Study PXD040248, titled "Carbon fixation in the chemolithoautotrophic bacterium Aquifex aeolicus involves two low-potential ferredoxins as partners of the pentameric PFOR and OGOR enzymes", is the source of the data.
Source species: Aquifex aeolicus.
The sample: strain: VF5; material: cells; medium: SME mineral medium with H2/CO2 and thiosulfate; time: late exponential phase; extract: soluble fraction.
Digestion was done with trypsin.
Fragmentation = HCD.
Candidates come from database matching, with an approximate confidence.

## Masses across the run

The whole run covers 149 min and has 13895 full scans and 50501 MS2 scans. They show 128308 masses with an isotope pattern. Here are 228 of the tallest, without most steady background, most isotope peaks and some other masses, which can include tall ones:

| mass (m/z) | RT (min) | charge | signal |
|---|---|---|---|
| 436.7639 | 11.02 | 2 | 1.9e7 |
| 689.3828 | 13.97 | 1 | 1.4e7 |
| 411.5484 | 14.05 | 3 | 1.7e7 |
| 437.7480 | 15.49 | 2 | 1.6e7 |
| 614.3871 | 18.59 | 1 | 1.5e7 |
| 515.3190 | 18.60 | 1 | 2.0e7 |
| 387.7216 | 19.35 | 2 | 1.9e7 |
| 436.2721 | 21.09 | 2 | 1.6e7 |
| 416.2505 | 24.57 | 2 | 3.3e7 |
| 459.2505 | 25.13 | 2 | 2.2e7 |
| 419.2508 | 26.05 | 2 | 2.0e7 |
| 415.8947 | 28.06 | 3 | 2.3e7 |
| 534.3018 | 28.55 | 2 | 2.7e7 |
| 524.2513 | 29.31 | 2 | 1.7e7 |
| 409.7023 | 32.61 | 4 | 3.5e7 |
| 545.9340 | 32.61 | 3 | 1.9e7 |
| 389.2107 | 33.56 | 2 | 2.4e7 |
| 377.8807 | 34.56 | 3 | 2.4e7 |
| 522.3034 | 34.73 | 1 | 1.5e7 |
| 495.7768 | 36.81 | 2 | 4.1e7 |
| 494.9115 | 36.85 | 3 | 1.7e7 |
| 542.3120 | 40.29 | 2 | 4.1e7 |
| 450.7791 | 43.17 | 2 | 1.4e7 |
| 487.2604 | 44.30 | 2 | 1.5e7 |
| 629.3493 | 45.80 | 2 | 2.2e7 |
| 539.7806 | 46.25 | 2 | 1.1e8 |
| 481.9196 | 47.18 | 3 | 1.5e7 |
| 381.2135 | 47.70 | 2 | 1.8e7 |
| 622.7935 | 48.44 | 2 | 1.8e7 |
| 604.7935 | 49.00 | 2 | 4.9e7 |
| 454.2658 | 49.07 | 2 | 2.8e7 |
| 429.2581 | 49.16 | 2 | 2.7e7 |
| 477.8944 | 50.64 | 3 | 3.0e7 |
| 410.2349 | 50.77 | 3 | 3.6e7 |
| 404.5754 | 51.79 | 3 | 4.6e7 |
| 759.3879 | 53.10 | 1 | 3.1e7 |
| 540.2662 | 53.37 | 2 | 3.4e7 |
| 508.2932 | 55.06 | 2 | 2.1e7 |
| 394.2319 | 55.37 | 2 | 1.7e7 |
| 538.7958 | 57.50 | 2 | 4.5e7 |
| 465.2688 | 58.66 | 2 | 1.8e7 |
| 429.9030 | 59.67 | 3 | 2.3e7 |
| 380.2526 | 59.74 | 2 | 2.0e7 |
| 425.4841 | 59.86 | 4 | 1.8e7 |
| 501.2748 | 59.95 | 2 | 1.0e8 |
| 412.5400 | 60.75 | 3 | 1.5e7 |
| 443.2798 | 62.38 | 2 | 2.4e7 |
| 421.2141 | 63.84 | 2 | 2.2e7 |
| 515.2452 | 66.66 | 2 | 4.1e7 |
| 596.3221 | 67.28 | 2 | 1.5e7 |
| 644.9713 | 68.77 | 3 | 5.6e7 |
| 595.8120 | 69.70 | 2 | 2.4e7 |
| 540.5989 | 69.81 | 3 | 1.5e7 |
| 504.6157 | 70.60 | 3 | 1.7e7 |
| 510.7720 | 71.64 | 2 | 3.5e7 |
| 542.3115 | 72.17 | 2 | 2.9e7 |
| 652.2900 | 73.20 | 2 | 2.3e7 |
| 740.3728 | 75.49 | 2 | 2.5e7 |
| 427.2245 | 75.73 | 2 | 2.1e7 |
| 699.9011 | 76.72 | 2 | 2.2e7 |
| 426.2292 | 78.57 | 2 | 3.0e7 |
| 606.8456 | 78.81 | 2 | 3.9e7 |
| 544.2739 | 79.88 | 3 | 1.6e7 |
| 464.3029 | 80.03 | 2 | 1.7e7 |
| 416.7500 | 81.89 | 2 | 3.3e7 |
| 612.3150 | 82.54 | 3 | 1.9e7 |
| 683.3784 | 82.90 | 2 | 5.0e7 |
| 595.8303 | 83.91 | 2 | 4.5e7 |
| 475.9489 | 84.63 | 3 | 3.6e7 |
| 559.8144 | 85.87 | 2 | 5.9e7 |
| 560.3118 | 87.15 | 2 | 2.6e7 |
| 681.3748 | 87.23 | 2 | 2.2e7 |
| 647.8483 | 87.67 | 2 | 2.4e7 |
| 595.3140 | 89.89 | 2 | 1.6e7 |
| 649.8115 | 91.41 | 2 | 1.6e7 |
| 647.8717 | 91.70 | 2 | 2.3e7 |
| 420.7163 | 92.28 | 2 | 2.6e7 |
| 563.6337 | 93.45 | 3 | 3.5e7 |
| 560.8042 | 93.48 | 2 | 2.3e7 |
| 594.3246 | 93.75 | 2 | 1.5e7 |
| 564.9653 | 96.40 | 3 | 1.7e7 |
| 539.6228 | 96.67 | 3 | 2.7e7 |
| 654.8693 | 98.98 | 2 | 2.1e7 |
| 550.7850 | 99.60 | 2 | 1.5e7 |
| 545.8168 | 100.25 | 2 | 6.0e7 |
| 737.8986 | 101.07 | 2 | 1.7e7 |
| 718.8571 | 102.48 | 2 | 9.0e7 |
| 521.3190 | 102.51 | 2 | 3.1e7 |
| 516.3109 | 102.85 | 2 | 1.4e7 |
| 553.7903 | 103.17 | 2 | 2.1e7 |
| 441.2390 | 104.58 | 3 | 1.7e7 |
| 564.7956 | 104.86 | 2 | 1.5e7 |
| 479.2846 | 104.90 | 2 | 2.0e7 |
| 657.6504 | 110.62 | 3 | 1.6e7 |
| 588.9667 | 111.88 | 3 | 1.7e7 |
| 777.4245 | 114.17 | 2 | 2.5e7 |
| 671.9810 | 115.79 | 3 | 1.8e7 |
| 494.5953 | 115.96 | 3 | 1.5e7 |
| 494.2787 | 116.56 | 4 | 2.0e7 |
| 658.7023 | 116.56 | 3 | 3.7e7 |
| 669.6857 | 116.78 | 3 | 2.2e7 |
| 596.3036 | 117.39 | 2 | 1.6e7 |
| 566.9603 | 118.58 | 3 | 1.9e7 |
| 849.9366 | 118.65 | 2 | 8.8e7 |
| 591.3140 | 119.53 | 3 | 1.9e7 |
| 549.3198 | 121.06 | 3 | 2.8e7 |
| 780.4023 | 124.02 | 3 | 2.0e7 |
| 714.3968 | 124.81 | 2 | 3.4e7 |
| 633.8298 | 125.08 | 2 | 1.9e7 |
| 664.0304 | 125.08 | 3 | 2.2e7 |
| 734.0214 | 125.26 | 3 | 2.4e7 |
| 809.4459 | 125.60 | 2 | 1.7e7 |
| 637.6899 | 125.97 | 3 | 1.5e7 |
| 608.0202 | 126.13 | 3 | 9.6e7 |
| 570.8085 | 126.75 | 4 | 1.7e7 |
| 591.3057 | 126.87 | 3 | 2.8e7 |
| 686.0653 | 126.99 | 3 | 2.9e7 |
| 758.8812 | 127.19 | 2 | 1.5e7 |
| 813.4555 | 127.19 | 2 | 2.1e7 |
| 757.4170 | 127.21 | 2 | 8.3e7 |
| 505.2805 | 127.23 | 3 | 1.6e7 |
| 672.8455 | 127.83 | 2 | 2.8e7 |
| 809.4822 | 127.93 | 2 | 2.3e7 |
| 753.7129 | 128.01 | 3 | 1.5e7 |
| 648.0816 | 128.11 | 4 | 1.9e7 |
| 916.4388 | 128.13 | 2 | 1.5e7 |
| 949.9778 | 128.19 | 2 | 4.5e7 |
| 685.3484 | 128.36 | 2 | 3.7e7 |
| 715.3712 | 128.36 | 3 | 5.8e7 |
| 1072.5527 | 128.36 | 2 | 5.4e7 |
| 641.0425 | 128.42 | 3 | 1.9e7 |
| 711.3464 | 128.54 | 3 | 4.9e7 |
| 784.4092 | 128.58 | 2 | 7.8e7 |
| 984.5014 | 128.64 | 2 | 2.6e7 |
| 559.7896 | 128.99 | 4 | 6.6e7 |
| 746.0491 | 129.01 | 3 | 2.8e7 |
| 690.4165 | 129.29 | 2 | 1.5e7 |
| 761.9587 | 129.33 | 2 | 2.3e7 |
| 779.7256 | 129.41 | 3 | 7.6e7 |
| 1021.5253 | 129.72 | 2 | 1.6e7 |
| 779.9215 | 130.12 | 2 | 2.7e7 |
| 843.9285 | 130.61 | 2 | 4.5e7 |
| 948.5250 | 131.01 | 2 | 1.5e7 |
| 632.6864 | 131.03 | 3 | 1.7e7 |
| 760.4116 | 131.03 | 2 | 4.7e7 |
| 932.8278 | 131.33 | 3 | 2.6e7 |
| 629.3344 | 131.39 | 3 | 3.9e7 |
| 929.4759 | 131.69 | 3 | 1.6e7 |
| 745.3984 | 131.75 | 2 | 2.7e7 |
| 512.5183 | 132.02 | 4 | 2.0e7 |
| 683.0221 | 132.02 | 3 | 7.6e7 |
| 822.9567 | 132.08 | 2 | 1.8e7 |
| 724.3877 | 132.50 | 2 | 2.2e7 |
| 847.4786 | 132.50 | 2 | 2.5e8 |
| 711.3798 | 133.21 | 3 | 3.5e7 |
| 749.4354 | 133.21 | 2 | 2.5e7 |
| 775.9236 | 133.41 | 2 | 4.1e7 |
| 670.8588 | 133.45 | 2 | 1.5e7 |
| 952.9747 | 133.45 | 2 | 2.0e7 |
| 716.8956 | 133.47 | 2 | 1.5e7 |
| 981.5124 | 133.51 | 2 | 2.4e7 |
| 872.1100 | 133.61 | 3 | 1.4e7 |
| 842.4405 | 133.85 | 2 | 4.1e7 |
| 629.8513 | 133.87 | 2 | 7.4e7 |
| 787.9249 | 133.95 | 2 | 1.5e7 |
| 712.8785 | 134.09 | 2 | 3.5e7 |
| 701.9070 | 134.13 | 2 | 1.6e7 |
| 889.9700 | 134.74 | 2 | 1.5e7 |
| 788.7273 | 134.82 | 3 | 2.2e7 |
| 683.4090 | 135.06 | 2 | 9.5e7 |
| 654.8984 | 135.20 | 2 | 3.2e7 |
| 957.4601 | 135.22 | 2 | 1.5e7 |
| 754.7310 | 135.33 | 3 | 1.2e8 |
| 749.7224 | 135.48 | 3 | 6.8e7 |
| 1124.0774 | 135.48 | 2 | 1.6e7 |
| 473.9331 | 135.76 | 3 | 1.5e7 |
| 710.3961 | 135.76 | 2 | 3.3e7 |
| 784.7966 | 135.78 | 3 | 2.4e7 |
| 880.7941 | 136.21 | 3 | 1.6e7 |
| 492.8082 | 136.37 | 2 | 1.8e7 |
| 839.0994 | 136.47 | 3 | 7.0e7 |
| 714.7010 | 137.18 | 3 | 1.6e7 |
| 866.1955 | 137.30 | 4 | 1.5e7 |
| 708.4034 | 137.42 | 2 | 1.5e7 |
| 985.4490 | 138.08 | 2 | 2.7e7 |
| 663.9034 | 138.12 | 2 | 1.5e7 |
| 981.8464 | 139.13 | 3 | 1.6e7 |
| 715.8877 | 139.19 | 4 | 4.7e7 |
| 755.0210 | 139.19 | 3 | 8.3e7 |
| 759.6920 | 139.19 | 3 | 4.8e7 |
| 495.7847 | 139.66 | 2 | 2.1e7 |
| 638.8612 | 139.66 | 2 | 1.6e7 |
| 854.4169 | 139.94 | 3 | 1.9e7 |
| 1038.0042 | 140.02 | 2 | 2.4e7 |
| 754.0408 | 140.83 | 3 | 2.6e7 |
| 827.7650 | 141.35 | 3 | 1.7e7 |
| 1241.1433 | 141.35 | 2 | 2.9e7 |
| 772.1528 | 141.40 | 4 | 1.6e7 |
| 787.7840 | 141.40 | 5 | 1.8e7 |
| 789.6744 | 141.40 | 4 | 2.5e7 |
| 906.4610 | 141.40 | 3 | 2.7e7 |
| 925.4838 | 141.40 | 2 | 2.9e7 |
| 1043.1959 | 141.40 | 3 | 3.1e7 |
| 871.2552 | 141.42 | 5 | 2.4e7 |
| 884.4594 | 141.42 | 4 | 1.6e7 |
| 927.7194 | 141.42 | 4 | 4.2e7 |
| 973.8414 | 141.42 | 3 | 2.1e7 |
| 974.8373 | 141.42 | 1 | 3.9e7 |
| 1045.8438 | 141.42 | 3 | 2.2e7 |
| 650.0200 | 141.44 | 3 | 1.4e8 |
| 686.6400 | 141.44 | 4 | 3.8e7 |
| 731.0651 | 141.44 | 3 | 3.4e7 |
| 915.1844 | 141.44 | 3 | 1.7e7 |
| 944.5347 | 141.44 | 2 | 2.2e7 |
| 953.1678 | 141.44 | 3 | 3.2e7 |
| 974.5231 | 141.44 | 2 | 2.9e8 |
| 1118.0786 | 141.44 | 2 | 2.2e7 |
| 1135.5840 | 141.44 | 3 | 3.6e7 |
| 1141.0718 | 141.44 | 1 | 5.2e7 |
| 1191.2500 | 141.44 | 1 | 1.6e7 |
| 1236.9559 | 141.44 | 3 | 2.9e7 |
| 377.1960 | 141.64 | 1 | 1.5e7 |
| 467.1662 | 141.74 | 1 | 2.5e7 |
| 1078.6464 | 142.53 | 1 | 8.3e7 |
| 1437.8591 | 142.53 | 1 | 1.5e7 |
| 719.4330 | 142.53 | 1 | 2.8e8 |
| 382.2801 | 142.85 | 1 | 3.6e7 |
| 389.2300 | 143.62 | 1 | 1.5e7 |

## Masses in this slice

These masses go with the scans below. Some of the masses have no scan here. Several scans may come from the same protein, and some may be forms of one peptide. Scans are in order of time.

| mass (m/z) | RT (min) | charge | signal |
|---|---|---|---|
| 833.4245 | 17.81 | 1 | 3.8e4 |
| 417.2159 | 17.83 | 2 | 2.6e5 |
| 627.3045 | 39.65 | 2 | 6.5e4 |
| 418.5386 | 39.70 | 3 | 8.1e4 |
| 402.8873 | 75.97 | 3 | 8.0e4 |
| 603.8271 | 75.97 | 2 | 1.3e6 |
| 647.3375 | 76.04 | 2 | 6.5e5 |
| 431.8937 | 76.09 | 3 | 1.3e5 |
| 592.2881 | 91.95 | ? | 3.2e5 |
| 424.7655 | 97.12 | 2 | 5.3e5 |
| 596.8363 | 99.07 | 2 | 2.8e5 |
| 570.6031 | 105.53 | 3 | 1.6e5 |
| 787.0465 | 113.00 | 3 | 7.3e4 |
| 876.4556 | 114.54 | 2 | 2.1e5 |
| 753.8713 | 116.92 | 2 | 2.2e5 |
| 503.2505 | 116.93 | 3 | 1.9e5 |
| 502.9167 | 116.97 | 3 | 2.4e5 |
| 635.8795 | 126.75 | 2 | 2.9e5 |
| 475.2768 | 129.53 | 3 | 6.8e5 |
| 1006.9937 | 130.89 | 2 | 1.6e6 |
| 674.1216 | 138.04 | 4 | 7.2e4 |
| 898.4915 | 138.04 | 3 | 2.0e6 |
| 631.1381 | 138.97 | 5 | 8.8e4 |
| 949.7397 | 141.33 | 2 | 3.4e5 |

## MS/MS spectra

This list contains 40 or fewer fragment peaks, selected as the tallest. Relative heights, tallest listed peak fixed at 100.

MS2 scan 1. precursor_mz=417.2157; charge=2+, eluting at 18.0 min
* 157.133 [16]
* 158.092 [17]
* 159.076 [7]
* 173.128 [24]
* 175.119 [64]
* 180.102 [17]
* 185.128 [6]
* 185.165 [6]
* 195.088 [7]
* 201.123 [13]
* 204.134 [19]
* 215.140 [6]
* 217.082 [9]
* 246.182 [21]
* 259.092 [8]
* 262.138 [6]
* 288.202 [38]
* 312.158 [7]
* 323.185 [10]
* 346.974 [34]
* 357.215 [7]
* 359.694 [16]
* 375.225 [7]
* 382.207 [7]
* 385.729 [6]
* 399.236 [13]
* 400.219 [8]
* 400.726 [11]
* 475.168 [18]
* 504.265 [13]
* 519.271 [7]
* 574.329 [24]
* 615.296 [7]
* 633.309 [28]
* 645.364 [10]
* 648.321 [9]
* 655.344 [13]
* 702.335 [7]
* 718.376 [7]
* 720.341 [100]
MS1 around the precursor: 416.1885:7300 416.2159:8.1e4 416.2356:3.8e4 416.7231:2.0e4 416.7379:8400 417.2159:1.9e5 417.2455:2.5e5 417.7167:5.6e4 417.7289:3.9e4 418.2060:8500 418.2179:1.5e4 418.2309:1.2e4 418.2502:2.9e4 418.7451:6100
Best hit: LSEEEVK
ID confidence: confident
Peak annotations: 173.128 -> a2; 201.123 -> b2; 246.182 -> y2; 312.158 -> b3-H2O; 357.215 -> y3-H2O; 375.225 -> y3; 475.168 -> int. SEEE; 504.265 -> y4; 615.296 -> y5-H2O; 633.309 -> y5; 702.335 -> y6-H2O; 720.341 -> y6

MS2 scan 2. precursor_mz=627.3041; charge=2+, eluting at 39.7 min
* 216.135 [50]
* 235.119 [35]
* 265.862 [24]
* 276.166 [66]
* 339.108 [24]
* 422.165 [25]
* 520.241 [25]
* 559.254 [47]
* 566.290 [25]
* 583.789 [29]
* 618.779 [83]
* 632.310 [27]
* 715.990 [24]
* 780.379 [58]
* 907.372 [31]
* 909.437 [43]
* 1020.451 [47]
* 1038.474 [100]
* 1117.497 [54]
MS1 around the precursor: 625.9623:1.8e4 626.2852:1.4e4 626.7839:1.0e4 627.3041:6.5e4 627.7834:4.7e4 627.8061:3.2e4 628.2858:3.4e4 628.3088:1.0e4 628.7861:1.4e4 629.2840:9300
Best hit: SKEEFIEDTR
ID confidence: confident
Peak annotations: 216.135 -> b2; 276.166 -> y2; 520.241 -> y4; 583.789 -> y9(2+); 618.779 -> parent-NH3(2+); 780.379 -> y6; 909.437 -> y7; 1020.451 -> y8-H2O; 1038.474 -> y8

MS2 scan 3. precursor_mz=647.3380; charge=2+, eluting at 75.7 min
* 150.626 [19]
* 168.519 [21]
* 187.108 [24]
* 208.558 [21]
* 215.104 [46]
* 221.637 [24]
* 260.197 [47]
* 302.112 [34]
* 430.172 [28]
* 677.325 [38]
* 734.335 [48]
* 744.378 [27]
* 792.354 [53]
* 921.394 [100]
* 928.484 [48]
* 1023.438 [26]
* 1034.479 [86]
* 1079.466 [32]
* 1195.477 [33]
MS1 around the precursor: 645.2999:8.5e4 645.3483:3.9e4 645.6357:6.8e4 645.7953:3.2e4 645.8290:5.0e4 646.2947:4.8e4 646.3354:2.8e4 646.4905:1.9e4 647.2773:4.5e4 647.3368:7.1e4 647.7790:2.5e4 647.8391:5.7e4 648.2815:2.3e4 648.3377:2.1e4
Best hit: RLEYDDELLK
ID confidence: probable
Peak annotations: 260.197 -> y2; 677.325 -> b5; 792.354 -> b6; 921.394 -> b7; 1034.479 -> b8

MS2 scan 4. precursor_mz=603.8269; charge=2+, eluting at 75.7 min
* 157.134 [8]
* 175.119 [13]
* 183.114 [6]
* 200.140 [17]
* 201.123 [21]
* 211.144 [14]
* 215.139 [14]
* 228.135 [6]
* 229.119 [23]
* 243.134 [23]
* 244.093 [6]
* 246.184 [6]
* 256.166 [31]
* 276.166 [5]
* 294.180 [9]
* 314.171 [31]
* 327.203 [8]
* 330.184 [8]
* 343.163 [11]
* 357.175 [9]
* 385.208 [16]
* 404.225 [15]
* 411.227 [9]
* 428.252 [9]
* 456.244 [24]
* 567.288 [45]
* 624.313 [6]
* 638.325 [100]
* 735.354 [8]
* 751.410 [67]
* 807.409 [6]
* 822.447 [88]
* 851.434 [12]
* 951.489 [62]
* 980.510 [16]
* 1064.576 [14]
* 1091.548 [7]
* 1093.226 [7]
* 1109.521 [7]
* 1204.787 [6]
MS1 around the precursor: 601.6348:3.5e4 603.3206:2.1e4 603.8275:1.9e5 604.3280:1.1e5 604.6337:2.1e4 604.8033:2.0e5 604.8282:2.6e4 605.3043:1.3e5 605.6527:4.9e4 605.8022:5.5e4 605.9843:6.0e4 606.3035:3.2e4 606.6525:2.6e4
Best hit: AALEAIAYQTR
ID confidence: confident
Peak annotations: 175.119 -> y1; 215.139 -> int. LE-CO; 243.134 -> int. LE; 256.166 -> b3; 276.166 -> y2; 314.171 -> int. ALE; 385.208 -> b4; 404.225 -> y3; 428.252 -> a5; 456.244 -> b5; 567.288 -> y4; 638.325 -> y5; 751.410 -> y6; 822.447 -> y7; 951.489 -> y8; 1064.576 -> y9

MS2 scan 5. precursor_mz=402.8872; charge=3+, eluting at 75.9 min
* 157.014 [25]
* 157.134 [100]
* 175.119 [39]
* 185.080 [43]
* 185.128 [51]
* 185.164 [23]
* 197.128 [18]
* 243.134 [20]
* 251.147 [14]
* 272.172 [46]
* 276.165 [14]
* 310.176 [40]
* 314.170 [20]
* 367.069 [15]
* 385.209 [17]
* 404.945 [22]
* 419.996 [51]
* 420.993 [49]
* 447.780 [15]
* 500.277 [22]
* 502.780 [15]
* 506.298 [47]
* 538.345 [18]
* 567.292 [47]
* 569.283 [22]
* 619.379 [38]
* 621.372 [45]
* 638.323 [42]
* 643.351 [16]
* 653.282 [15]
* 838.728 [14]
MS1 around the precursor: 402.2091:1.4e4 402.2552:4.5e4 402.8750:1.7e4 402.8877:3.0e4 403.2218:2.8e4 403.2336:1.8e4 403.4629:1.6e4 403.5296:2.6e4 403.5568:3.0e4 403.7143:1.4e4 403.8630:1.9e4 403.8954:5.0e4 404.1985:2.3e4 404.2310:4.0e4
The same neutral mass as scan 4, at another charge and at about the same time. Shared peaks include that scan's b4, y1, y2, y4 and y5.
Best hit: AALEAIAYQTR
ID confidence: confident
Peak annotations: 175.119 -> y1; 276.165 -> y2; 385.209 -> b4; 567.292 -> y4; 638.323 -> y5

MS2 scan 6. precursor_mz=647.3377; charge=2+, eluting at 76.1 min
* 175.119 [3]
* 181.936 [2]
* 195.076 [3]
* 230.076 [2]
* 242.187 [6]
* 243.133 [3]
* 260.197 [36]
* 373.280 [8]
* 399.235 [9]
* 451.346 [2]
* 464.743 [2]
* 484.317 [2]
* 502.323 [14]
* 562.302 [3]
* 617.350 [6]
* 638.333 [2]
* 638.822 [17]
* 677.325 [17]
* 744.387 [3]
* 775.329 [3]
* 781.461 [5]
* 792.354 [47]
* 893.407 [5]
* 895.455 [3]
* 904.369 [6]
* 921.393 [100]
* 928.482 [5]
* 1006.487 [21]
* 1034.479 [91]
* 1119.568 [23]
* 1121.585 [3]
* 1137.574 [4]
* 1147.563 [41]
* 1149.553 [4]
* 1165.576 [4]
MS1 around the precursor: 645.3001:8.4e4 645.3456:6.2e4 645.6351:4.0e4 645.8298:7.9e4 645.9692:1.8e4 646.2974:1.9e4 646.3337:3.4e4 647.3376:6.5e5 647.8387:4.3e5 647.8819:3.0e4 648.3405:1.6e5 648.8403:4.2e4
The same precursor as scan 3 and at about the same time. The peaks in common include scan 3's b5, b6, b7, b8 and y2.
Best hit: RLEYDDELLK
ID confidence: confident
Peak annotations: 242.187 -> y2-H2O; 243.133 -> int. LE; 260.197 -> y2; 373.280 -> y3; 399.235 -> b3; 484.317 -> y4-H2O; 502.323 -> y4; 562.302 -> b4; 617.350 -> y5; 638.333 -> parent-H2O(2+); 638.822 -> parent-NH3(2+); 677.325 -> b5; 775.329 -> b6-NH3; 792.354 -> b6; 904.369 -> b7-NH3; 921.393 -> b7; 1006.487 -> a8; 1034.479 -> b8; 1119.568 -> a9; 1137.574 -> y9; 1147.563 -> b9

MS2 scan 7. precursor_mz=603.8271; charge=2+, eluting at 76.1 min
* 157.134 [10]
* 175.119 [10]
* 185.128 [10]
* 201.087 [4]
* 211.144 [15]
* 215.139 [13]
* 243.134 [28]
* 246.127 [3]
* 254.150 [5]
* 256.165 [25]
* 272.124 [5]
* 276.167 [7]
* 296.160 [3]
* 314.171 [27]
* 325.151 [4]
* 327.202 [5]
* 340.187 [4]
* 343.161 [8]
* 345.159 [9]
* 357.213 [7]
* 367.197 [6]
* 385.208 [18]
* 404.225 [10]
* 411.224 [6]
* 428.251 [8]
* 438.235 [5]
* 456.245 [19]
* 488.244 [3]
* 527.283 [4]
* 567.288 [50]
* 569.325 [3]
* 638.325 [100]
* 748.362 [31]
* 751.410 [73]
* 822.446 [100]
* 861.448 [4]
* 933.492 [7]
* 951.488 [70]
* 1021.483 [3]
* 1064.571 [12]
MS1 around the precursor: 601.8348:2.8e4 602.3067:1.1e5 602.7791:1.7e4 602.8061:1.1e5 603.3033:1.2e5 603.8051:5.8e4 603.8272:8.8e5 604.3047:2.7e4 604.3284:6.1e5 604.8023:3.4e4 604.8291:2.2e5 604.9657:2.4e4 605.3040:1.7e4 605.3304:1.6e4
Same neutral mass as scan 5, in a different charge state and at about the same time. Shared peaks include that scan's b4, y1, y2, y4 and y5.
Best hit: AALEAIAYQTR
ID confidence: confident
Peak annotations: 175.119 -> y1; 201.087 -> int. EA; 215.139 -> int. LE-CO; 243.134 -> int. LE; 256.165 -> b3; 276.167 -> y2; 296.160 -> int. ALE-H2O; 314.171 -> int. ALE; 357.213 -> a4; 367.197 -> b4-H2O; 385.208 -> b4; 404.225 -> y3; 428.251 -> a5; 438.235 -> b5-H2O; 456.245 -> b5; 567.288 -> y4; 569.325 -> b6; 638.325 -> y5; 751.410 -> y6; 822.446 -> y7; 951.488 -> y8; 1064.571 -> y9
Probably mixed in: IAC(cam)LPYPSER/2 at m/z 603.30, with 185.128 -> b2; 345.159 -> b3; 488.244 -> y4; 748.362 -> y6; 861.448 -> y7; 1021.483 -> y8

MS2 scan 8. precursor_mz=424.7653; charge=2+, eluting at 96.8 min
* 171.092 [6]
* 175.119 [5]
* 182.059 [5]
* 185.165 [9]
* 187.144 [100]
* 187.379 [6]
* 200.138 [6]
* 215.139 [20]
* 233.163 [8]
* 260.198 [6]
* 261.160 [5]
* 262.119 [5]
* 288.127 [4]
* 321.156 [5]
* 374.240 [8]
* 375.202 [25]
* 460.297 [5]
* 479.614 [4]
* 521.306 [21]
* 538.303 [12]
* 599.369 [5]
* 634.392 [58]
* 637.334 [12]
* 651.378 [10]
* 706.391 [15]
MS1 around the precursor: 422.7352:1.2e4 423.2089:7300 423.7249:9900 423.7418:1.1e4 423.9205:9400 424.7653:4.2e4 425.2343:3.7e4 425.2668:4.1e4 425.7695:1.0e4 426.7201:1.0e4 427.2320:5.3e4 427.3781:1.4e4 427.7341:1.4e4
Best hit: TLLFNIK
ID confidence: probable
Peak annotations: 187.144 -> a2; 215.139 -> b2; 260.198 -> y2; 261.160 -> y4(2+); 262.119 -> int. FN; 374.240 -> y3; 375.202 -> int. LFN; 521.306 -> y4; 634.392 -> y5

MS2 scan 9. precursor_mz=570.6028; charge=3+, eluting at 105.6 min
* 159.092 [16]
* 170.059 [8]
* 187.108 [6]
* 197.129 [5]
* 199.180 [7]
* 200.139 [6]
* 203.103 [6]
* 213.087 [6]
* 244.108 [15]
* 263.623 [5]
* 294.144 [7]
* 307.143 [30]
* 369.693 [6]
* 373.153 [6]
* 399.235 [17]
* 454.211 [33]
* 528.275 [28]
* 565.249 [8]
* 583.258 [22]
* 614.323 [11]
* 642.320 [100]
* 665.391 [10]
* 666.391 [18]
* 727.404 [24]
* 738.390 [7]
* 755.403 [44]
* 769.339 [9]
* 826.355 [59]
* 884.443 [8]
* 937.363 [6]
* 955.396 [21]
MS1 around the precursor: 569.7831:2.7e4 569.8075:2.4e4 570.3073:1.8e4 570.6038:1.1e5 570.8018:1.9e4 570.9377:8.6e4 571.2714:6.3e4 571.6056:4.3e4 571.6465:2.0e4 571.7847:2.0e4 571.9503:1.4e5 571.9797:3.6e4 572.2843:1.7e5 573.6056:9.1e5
Best hit: RELENLEGWEFC(cam)K
ID confidence: confident
Peak annotations: 159.092 -> imm. W; 244.108 -> int. GW; 307.143 -> y2; 369.693 -> b6-NH3(2+); 373.153 -> int. EGW; 399.235 -> b3; 454.211 -> y3; 528.275 -> b4; 583.258 -> y4; 614.323 -> a5; 642.320 -> b5; 727.404 -> a6; 755.403 -> b6; 769.339 -> y5; 826.355 -> y6; 884.443 -> b7; 955.396 -> y7

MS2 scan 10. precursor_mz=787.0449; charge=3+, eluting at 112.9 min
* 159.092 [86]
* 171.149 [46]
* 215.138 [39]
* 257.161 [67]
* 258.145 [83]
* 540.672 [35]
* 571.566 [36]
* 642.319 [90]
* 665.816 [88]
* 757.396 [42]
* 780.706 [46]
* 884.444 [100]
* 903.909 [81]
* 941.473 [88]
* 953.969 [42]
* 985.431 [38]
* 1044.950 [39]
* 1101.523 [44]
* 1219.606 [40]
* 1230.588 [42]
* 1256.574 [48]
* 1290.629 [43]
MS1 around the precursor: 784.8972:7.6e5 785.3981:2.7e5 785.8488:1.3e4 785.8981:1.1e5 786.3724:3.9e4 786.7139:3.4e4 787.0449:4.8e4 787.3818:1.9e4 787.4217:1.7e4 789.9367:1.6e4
Best hit: RELENLEGWEFC(cam)KDYIQK selected as M+2
ID confidence: probable
Peak annotations: 159.092 -> imm. W; 257.161 -> y2-H2O; 258.145 -> y2-NH3; 642.319 -> b5; 780.706 -> parent-NH3(3+); 884.444 -> b7; 903.909 -> b14(2+); 941.473 -> b8; 985.431 -> b15(2+); 1101.523 -> y8; 1230.588 -> y9; 1256.574 -> b10

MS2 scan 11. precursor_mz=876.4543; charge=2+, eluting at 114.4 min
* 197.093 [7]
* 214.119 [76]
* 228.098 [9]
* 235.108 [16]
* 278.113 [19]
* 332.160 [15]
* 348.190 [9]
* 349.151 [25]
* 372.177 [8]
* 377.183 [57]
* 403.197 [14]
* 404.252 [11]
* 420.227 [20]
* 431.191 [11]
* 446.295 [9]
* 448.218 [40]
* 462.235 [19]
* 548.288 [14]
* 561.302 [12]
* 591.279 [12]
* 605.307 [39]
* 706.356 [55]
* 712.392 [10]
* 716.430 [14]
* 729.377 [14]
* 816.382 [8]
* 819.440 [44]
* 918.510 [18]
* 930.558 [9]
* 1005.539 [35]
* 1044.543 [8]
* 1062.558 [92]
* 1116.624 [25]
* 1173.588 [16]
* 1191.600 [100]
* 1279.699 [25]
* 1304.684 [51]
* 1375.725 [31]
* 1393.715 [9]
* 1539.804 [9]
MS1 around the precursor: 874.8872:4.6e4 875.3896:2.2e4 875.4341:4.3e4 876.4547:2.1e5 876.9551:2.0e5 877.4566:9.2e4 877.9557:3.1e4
Best hit: VNYAIEGSVLTGGAC(cam)IK
ID confidence: confident
Peak annotations: 197.093 -> b2-NH3; 214.119 -> b2; 235.108 -> int. YA; 278.113 -> int. NY; 348.190 -> int. YAI; 349.151 -> int. NYA; 377.183 -> b3; 403.197 -> y3-NH3; 420.227 -> y3; 431.191 -> b4-NH3; 448.218 -> b4; 462.235 -> int. NYAI; 548.288 -> y5; 561.302 -> b5; 605.307 -> y6; 706.356 -> y7; 816.382 -> b8-H2O; 819.440 -> y8; 918.510 -> y9; 1005.539 -> y10; 1044.543 -> y11-H2O; 1062.558 -> y11; 1173.588 -> y12-H2O; 1191.600 -> y12; 1304.684 -> y13; 1375.725 -> y14
Probably mixed in: ASSLNYGETIGNVSVLK/2 at m/z 876.46, with 446.295 -> y4; 716.430 -> y7; 930.558 -> y9; 1116.624 -> y11

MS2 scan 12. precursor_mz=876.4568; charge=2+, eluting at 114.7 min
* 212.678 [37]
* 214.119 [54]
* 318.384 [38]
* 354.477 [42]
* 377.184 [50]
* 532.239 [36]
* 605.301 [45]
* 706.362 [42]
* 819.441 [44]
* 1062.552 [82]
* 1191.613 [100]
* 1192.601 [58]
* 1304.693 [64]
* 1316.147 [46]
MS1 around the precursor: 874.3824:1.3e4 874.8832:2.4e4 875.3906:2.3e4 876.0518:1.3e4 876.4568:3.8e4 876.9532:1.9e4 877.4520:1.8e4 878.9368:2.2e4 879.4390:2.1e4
The same precursor as scan 11 and at about the same time. Shared peaks include scan 11's b2, b3, y6, y7, y8, y11, y12 and y13.
Best hit: VNYAIEGSVLTGGAC(cam)IK
ID confidence: confident
Peak annotations: 214.119 -> b2; 377.184 -> b3; 605.301 -> y6; 706.362 -> y7; 819.441 -> y8; 1062.552 -> y11; 1191.613 -> y12; 1304.693 -> y13

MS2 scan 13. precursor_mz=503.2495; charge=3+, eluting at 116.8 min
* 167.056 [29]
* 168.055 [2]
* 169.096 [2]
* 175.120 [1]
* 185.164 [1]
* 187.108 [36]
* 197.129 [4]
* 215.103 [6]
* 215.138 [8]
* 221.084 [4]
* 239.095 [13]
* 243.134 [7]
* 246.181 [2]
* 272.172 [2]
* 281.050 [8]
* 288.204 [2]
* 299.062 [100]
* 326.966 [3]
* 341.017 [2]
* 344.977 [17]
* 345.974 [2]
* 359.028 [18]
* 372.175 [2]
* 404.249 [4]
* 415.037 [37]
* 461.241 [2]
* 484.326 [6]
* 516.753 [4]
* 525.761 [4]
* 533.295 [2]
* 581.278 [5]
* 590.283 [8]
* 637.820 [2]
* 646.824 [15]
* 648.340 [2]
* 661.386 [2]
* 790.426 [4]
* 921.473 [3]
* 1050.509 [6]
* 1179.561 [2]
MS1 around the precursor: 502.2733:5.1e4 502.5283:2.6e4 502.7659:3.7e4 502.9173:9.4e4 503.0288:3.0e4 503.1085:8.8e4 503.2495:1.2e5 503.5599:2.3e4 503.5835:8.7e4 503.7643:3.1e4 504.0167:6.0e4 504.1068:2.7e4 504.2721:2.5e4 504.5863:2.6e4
Best hit: DVIEEMEKETGVK selected as M+1
ID confidence: confident
Peak annotations: 187.108 -> a2; 215.103 -> b2; 246.181 -> y2; 372.175 -> int. IEE; 404.249 -> y4; 461.241 -> y8(2+); 516.753 -> y9-H2O(2+); 525.761 -> y9(2+); 533.295 -> y5; 581.278 -> y10-H2O(2+); 590.283 -> y10(2+); 637.820 -> y11-H2O(2+); 646.824 -> y11(2+); 661.386 -> y6; 790.426 -> y7; 921.473 -> y8; 1050.509 -> y9; 1179.561 -> y10

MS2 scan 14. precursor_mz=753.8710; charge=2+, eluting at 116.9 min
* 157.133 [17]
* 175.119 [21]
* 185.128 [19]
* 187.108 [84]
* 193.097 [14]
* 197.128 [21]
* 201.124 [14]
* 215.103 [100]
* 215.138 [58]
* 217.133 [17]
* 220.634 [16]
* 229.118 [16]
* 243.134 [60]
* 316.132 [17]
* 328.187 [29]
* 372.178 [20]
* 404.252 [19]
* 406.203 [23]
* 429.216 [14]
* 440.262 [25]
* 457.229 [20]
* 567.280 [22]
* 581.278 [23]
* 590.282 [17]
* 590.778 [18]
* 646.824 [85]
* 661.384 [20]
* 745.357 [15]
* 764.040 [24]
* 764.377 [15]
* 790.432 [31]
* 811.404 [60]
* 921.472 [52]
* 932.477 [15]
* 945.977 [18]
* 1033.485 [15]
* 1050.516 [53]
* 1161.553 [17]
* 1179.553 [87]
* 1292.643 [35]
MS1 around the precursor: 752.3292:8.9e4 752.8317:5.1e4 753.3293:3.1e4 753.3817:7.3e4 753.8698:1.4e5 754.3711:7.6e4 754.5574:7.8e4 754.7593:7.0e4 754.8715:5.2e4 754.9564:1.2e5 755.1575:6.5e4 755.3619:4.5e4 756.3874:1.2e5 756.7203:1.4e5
Best hit: DVIEEMEKETGVK
ID confidence: confident
Peak annotations: 187.108 -> a2; 215.103 -> b2; 215.138 -> int. IE-CO; 243.134 -> int. IE; 328.187 -> b3; 372.178 -> int. IEE; 404.252 -> y4; 457.229 -> b4; 581.278 -> y10-H2O(2+); 590.282 -> y10(2+); 646.824 -> y11(2+); 661.384 -> y6; 745.357 -> parent-NH3(2+); 790.432 -> y7; 921.472 -> y8; 1033.485 -> y9-NH3; 1050.516 -> y9; 1161.553 -> y10-H2O; 1179.553 -> y10; 1292.643 -> y11

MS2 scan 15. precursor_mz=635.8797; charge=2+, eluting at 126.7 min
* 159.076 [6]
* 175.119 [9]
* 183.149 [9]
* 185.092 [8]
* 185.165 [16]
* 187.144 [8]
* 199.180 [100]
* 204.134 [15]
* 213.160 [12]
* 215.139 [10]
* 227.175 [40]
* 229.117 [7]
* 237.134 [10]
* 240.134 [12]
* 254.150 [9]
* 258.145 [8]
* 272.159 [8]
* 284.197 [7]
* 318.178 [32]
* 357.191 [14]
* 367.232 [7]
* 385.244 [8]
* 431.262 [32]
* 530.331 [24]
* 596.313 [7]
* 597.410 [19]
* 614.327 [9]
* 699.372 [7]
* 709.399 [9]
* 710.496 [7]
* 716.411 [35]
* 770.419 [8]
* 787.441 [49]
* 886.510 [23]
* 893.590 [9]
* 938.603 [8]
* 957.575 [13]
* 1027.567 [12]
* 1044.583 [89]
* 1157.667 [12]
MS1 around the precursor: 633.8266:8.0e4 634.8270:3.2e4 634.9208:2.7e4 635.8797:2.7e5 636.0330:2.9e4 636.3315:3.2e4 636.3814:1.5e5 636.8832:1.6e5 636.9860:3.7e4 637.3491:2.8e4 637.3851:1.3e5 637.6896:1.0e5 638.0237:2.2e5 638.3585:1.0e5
Best hit: LLGTVAWVINGK
ID confidence: confident
Peak annotations: 159.076 -> int. GT; 185.165 -> int. VI-CO; 199.180 -> a2; 204.134 -> y2; 213.160 -> int. VI; 227.175 -> b2; 240.134 -> int. GTV-H2O; 254.150 -> int. LGT-H2O; 258.145 -> int. GTV; 272.159 -> int. LGT; 284.197 -> b3; 318.178 -> y3; 357.191 -> int. VAW; 367.232 -> b4-H2O; 385.244 -> b4; 431.262 -> y4; 530.331 -> y5; 716.411 -> y6; 770.419 -> y7-NH3; 787.441 -> y7; 886.510 -> y8; 1044.583 -> y10; 1157.667 -> y11

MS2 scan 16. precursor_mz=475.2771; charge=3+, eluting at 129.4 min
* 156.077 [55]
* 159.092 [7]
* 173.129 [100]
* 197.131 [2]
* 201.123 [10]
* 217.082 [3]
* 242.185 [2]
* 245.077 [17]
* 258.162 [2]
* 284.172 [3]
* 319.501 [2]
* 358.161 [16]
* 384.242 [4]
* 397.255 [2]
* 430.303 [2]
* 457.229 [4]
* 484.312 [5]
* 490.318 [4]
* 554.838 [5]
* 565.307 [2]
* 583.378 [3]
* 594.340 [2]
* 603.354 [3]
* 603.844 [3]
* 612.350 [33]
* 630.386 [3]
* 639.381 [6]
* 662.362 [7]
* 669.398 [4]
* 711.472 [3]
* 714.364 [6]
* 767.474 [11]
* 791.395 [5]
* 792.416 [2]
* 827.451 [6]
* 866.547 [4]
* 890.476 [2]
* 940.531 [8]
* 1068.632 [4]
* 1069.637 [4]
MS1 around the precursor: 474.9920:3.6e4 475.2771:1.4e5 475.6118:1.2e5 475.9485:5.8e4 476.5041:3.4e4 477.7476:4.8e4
Best hit: SIDELVKEILKH
ID confidence: confident
Peak annotations: 156.077 -> y1; 173.129 -> a2; 201.123 -> b2; 217.082 -> int. DE-CO; 242.185 -> int. LK; 245.077 -> int. DE; 284.172 -> y2; 358.161 -> int. IDE; 384.242 -> y6(2+); 397.255 -> y3; 457.229 -> int. DELV; 484.312 -> int. KEIL; 490.318 -> y8(2+); 554.838 -> y9(2+); 603.354 -> y10-H2O(2+); 603.844 -> y10-NH3(2+); 612.350 -> y10(2+); 639.381 -> y5; 767.474 -> y6; 866.547 -> y7

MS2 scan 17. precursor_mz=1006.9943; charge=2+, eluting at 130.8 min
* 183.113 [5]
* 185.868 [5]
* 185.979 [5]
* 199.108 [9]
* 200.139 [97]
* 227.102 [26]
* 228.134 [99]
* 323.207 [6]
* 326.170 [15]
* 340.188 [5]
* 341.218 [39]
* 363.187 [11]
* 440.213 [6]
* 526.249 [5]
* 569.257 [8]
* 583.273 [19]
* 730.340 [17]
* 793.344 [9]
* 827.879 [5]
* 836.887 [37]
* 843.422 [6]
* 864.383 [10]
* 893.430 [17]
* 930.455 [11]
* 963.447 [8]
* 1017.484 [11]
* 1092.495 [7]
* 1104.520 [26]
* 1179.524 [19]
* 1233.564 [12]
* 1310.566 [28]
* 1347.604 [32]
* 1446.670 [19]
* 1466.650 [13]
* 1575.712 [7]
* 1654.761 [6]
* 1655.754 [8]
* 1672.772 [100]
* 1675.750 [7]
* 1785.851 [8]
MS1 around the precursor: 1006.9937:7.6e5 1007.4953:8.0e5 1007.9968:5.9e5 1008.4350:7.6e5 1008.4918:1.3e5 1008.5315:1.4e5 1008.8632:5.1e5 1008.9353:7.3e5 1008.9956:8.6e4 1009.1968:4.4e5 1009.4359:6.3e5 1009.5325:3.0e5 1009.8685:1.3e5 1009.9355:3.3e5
Best hit: NILPEVNESSSLFGYTDK
ID confidence: confident
Peak annotations: 199.108 -> int. PE-CO; 200.139 -> a2; 227.102 -> int. PE; 228.134 -> b2; 323.207 -> b3-H2O; 326.170 -> int. PEV; 340.188 -> int. LPE; 341.218 -> b3; 363.187 -> y3; 440.213 -> int. PEVN; 526.249 -> y4; 569.257 -> int. PEVNE; 583.273 -> y5; 730.340 -> y6; 827.879 -> y15-H2O(2+); 836.887 -> y15(2+); 843.422 -> y7; 893.430 -> y16(2+); 930.455 -> y8; 1017.484 -> y9; 1104.520 -> y10; 1233.564 -> y11; 1347.604 -> y12; 1446.670 -> y13; 1575.712 -> y14; 1654.761 -> y15-H2O; 1655.754 -> y15-NH3; 1672.772 -> y15; 1785.851 -> y16

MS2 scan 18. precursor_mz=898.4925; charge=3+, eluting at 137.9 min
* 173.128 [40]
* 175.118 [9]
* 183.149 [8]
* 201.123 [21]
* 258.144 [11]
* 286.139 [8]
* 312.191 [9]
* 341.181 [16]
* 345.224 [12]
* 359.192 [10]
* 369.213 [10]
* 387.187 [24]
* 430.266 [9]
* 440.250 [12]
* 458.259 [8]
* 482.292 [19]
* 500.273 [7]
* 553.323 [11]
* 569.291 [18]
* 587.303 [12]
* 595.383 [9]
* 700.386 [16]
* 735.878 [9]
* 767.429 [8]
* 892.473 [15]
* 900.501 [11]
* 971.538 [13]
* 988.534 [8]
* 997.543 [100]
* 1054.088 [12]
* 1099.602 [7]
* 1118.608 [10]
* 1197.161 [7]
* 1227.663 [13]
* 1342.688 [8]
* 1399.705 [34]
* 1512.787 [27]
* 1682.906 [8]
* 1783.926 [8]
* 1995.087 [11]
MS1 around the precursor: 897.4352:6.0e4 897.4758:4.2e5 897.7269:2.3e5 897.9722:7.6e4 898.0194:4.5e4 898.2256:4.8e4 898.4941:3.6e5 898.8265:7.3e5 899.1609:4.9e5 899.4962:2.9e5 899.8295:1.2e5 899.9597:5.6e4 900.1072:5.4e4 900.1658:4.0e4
Best hit: SITGVEIPITGILGDQQASLFAHGIR
ID confidence: confident
Peak annotations: 173.128 -> a2; 175.118 -> y1; 201.123 -> b2; 258.144 -> int. TGV; 286.139 -> int. GVE; 312.191 -> int. PIT; 341.181 -> b4-H2O; 345.224 -> y3; 359.192 -> b4; 369.213 -> int. PITG; 387.187 -> int. TGVE; 430.266 -> a5; 440.250 -> b5-H2O; 458.259 -> b5; 553.323 -> y5; 569.291 -> b6-H2O; 587.303 -> b6; 595.383 -> int. PITGIL; 700.386 -> b7; 892.473 -> y17(2+); 900.501 -> y8; 971.538 -> y9; 988.534 -> y19-H2O(2+); 997.543 -> y19(2+); 1054.088 -> y20(2+); 1099.602 -> y10; 1118.608 -> y21(2+); 1227.663 -> y11; 1342.688 -> y12; 1399.705 -> y13; 1512.787 -> y14; 1682.906 -> y16; 1783.926 -> y17

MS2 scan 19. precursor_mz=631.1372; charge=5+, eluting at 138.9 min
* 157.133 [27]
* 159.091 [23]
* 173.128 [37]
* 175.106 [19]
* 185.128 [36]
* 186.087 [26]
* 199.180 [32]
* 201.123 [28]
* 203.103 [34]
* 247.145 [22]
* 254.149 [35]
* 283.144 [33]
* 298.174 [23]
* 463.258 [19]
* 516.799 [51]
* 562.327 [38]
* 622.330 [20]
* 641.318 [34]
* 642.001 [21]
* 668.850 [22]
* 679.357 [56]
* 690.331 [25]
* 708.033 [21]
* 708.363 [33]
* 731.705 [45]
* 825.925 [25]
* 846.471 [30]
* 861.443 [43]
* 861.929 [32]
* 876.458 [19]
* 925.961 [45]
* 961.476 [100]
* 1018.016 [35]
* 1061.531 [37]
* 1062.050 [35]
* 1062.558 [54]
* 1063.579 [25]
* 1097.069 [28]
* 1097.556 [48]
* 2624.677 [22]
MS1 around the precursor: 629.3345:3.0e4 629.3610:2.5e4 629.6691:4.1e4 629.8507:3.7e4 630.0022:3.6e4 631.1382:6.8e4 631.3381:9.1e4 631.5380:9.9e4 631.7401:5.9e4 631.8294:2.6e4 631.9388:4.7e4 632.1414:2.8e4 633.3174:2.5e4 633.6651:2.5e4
Best hit: TTIFVVNAIASLAEAQWHHPDLEVSFKK
ID confidence: probable
Peak annotations: 157.133 -> int. AI-CO; 159.091 -> imm. W; 173.128 -> int. SL-CO; 175.106 -> a2; 185.128 -> int. AI; 186.087 -> int. NA; 201.123 -> int. SL; 203.103 -> b2; 247.145 -> int. FV; 298.174 -> b3-H2O; 463.258 -> b4; 562.327 -> b5; 641.318 -> y16(3+); 668.850 -> y11(2+); 708.033 -> y18(3+); 708.363 -> y18(3+) 13C; 731.705 -> y19(3+); 825.925 -> y13(2+); 846.471 -> b8; 861.443 -> y14(2+); 925.961 -> y15(2+); 961.476 -> y16(2+); 1018.016 -> y17(2+); 1061.531 -> y18(2+); 1097.069 -> y19(2+)

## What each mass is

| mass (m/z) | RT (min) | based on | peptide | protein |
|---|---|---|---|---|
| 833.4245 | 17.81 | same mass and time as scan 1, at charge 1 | LSEEEVK | aq_049 |
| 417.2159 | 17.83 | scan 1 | LSEEEVK | aq_049 |
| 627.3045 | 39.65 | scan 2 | SKEEFIEDTR | glpK |
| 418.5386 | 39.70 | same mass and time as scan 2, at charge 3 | SKEEFIEDTR | glpK |
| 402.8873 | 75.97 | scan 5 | AALEAIAYQTR | glpK |
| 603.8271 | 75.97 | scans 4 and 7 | AALEAIAYQTR | glpK |
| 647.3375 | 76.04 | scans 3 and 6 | RLEYDDELLK | glpK |
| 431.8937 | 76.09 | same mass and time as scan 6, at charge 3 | RLEYDDELLK | glpK |
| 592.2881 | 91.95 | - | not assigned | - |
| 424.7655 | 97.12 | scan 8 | TLLFNIK | glpK |
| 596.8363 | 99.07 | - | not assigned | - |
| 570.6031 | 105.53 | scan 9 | RELENLEGWEFC(cam)K | aq_049 |
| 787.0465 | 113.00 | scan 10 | RELENLEGWEFC(cam)KDYIQK selected as M+2 | aq_049 |
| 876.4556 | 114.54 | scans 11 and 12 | VNYAIEGSVLTGGAC(cam)IK | glpK |
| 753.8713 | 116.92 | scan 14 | DVIEEMEKETGVK | glpK |
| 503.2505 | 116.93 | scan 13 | DVIEEMEKETGVK selected as M+1 | glpK |
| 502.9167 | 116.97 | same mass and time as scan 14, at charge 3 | DVIEEMEKETGVK | glpK |
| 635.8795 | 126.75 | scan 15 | LLGTVAWVINGK | glpK |
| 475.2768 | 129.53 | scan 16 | SIDELVKEILKH | aq_049 |
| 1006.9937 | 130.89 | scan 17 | NILPEVNESSSLFGYTDK | glpK |
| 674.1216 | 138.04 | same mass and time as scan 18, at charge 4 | SITGVEIPITGILGDQQASLFAHGIR | glpK |
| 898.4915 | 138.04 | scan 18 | SITGVEIPITGILGDQQASLFAHGIR | glpK |
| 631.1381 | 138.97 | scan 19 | TTIFVVNAIASLAEAQWHHPDLEVSFKK | aq_049 |
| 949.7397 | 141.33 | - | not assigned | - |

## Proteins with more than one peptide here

- Scans 1, 9, 10, 16 and 19: 5 peptides of Putative pterin-4-alpha-carbinolamine dehydratase (aq_049, O66462). These scans cover residues 5-29, 38-65 and 88-99 of its 99 residues.
- Scans 2, 3, 4, 5, 6, 7, 8, 11, 12, 13, 14, 15, 17 and 18: 9 peptides of Glycerol kinase (glpK, O66746). These scans cover residues 183-199, 206-249, 278-306, 371-394 and 448-457 of its 492 residues.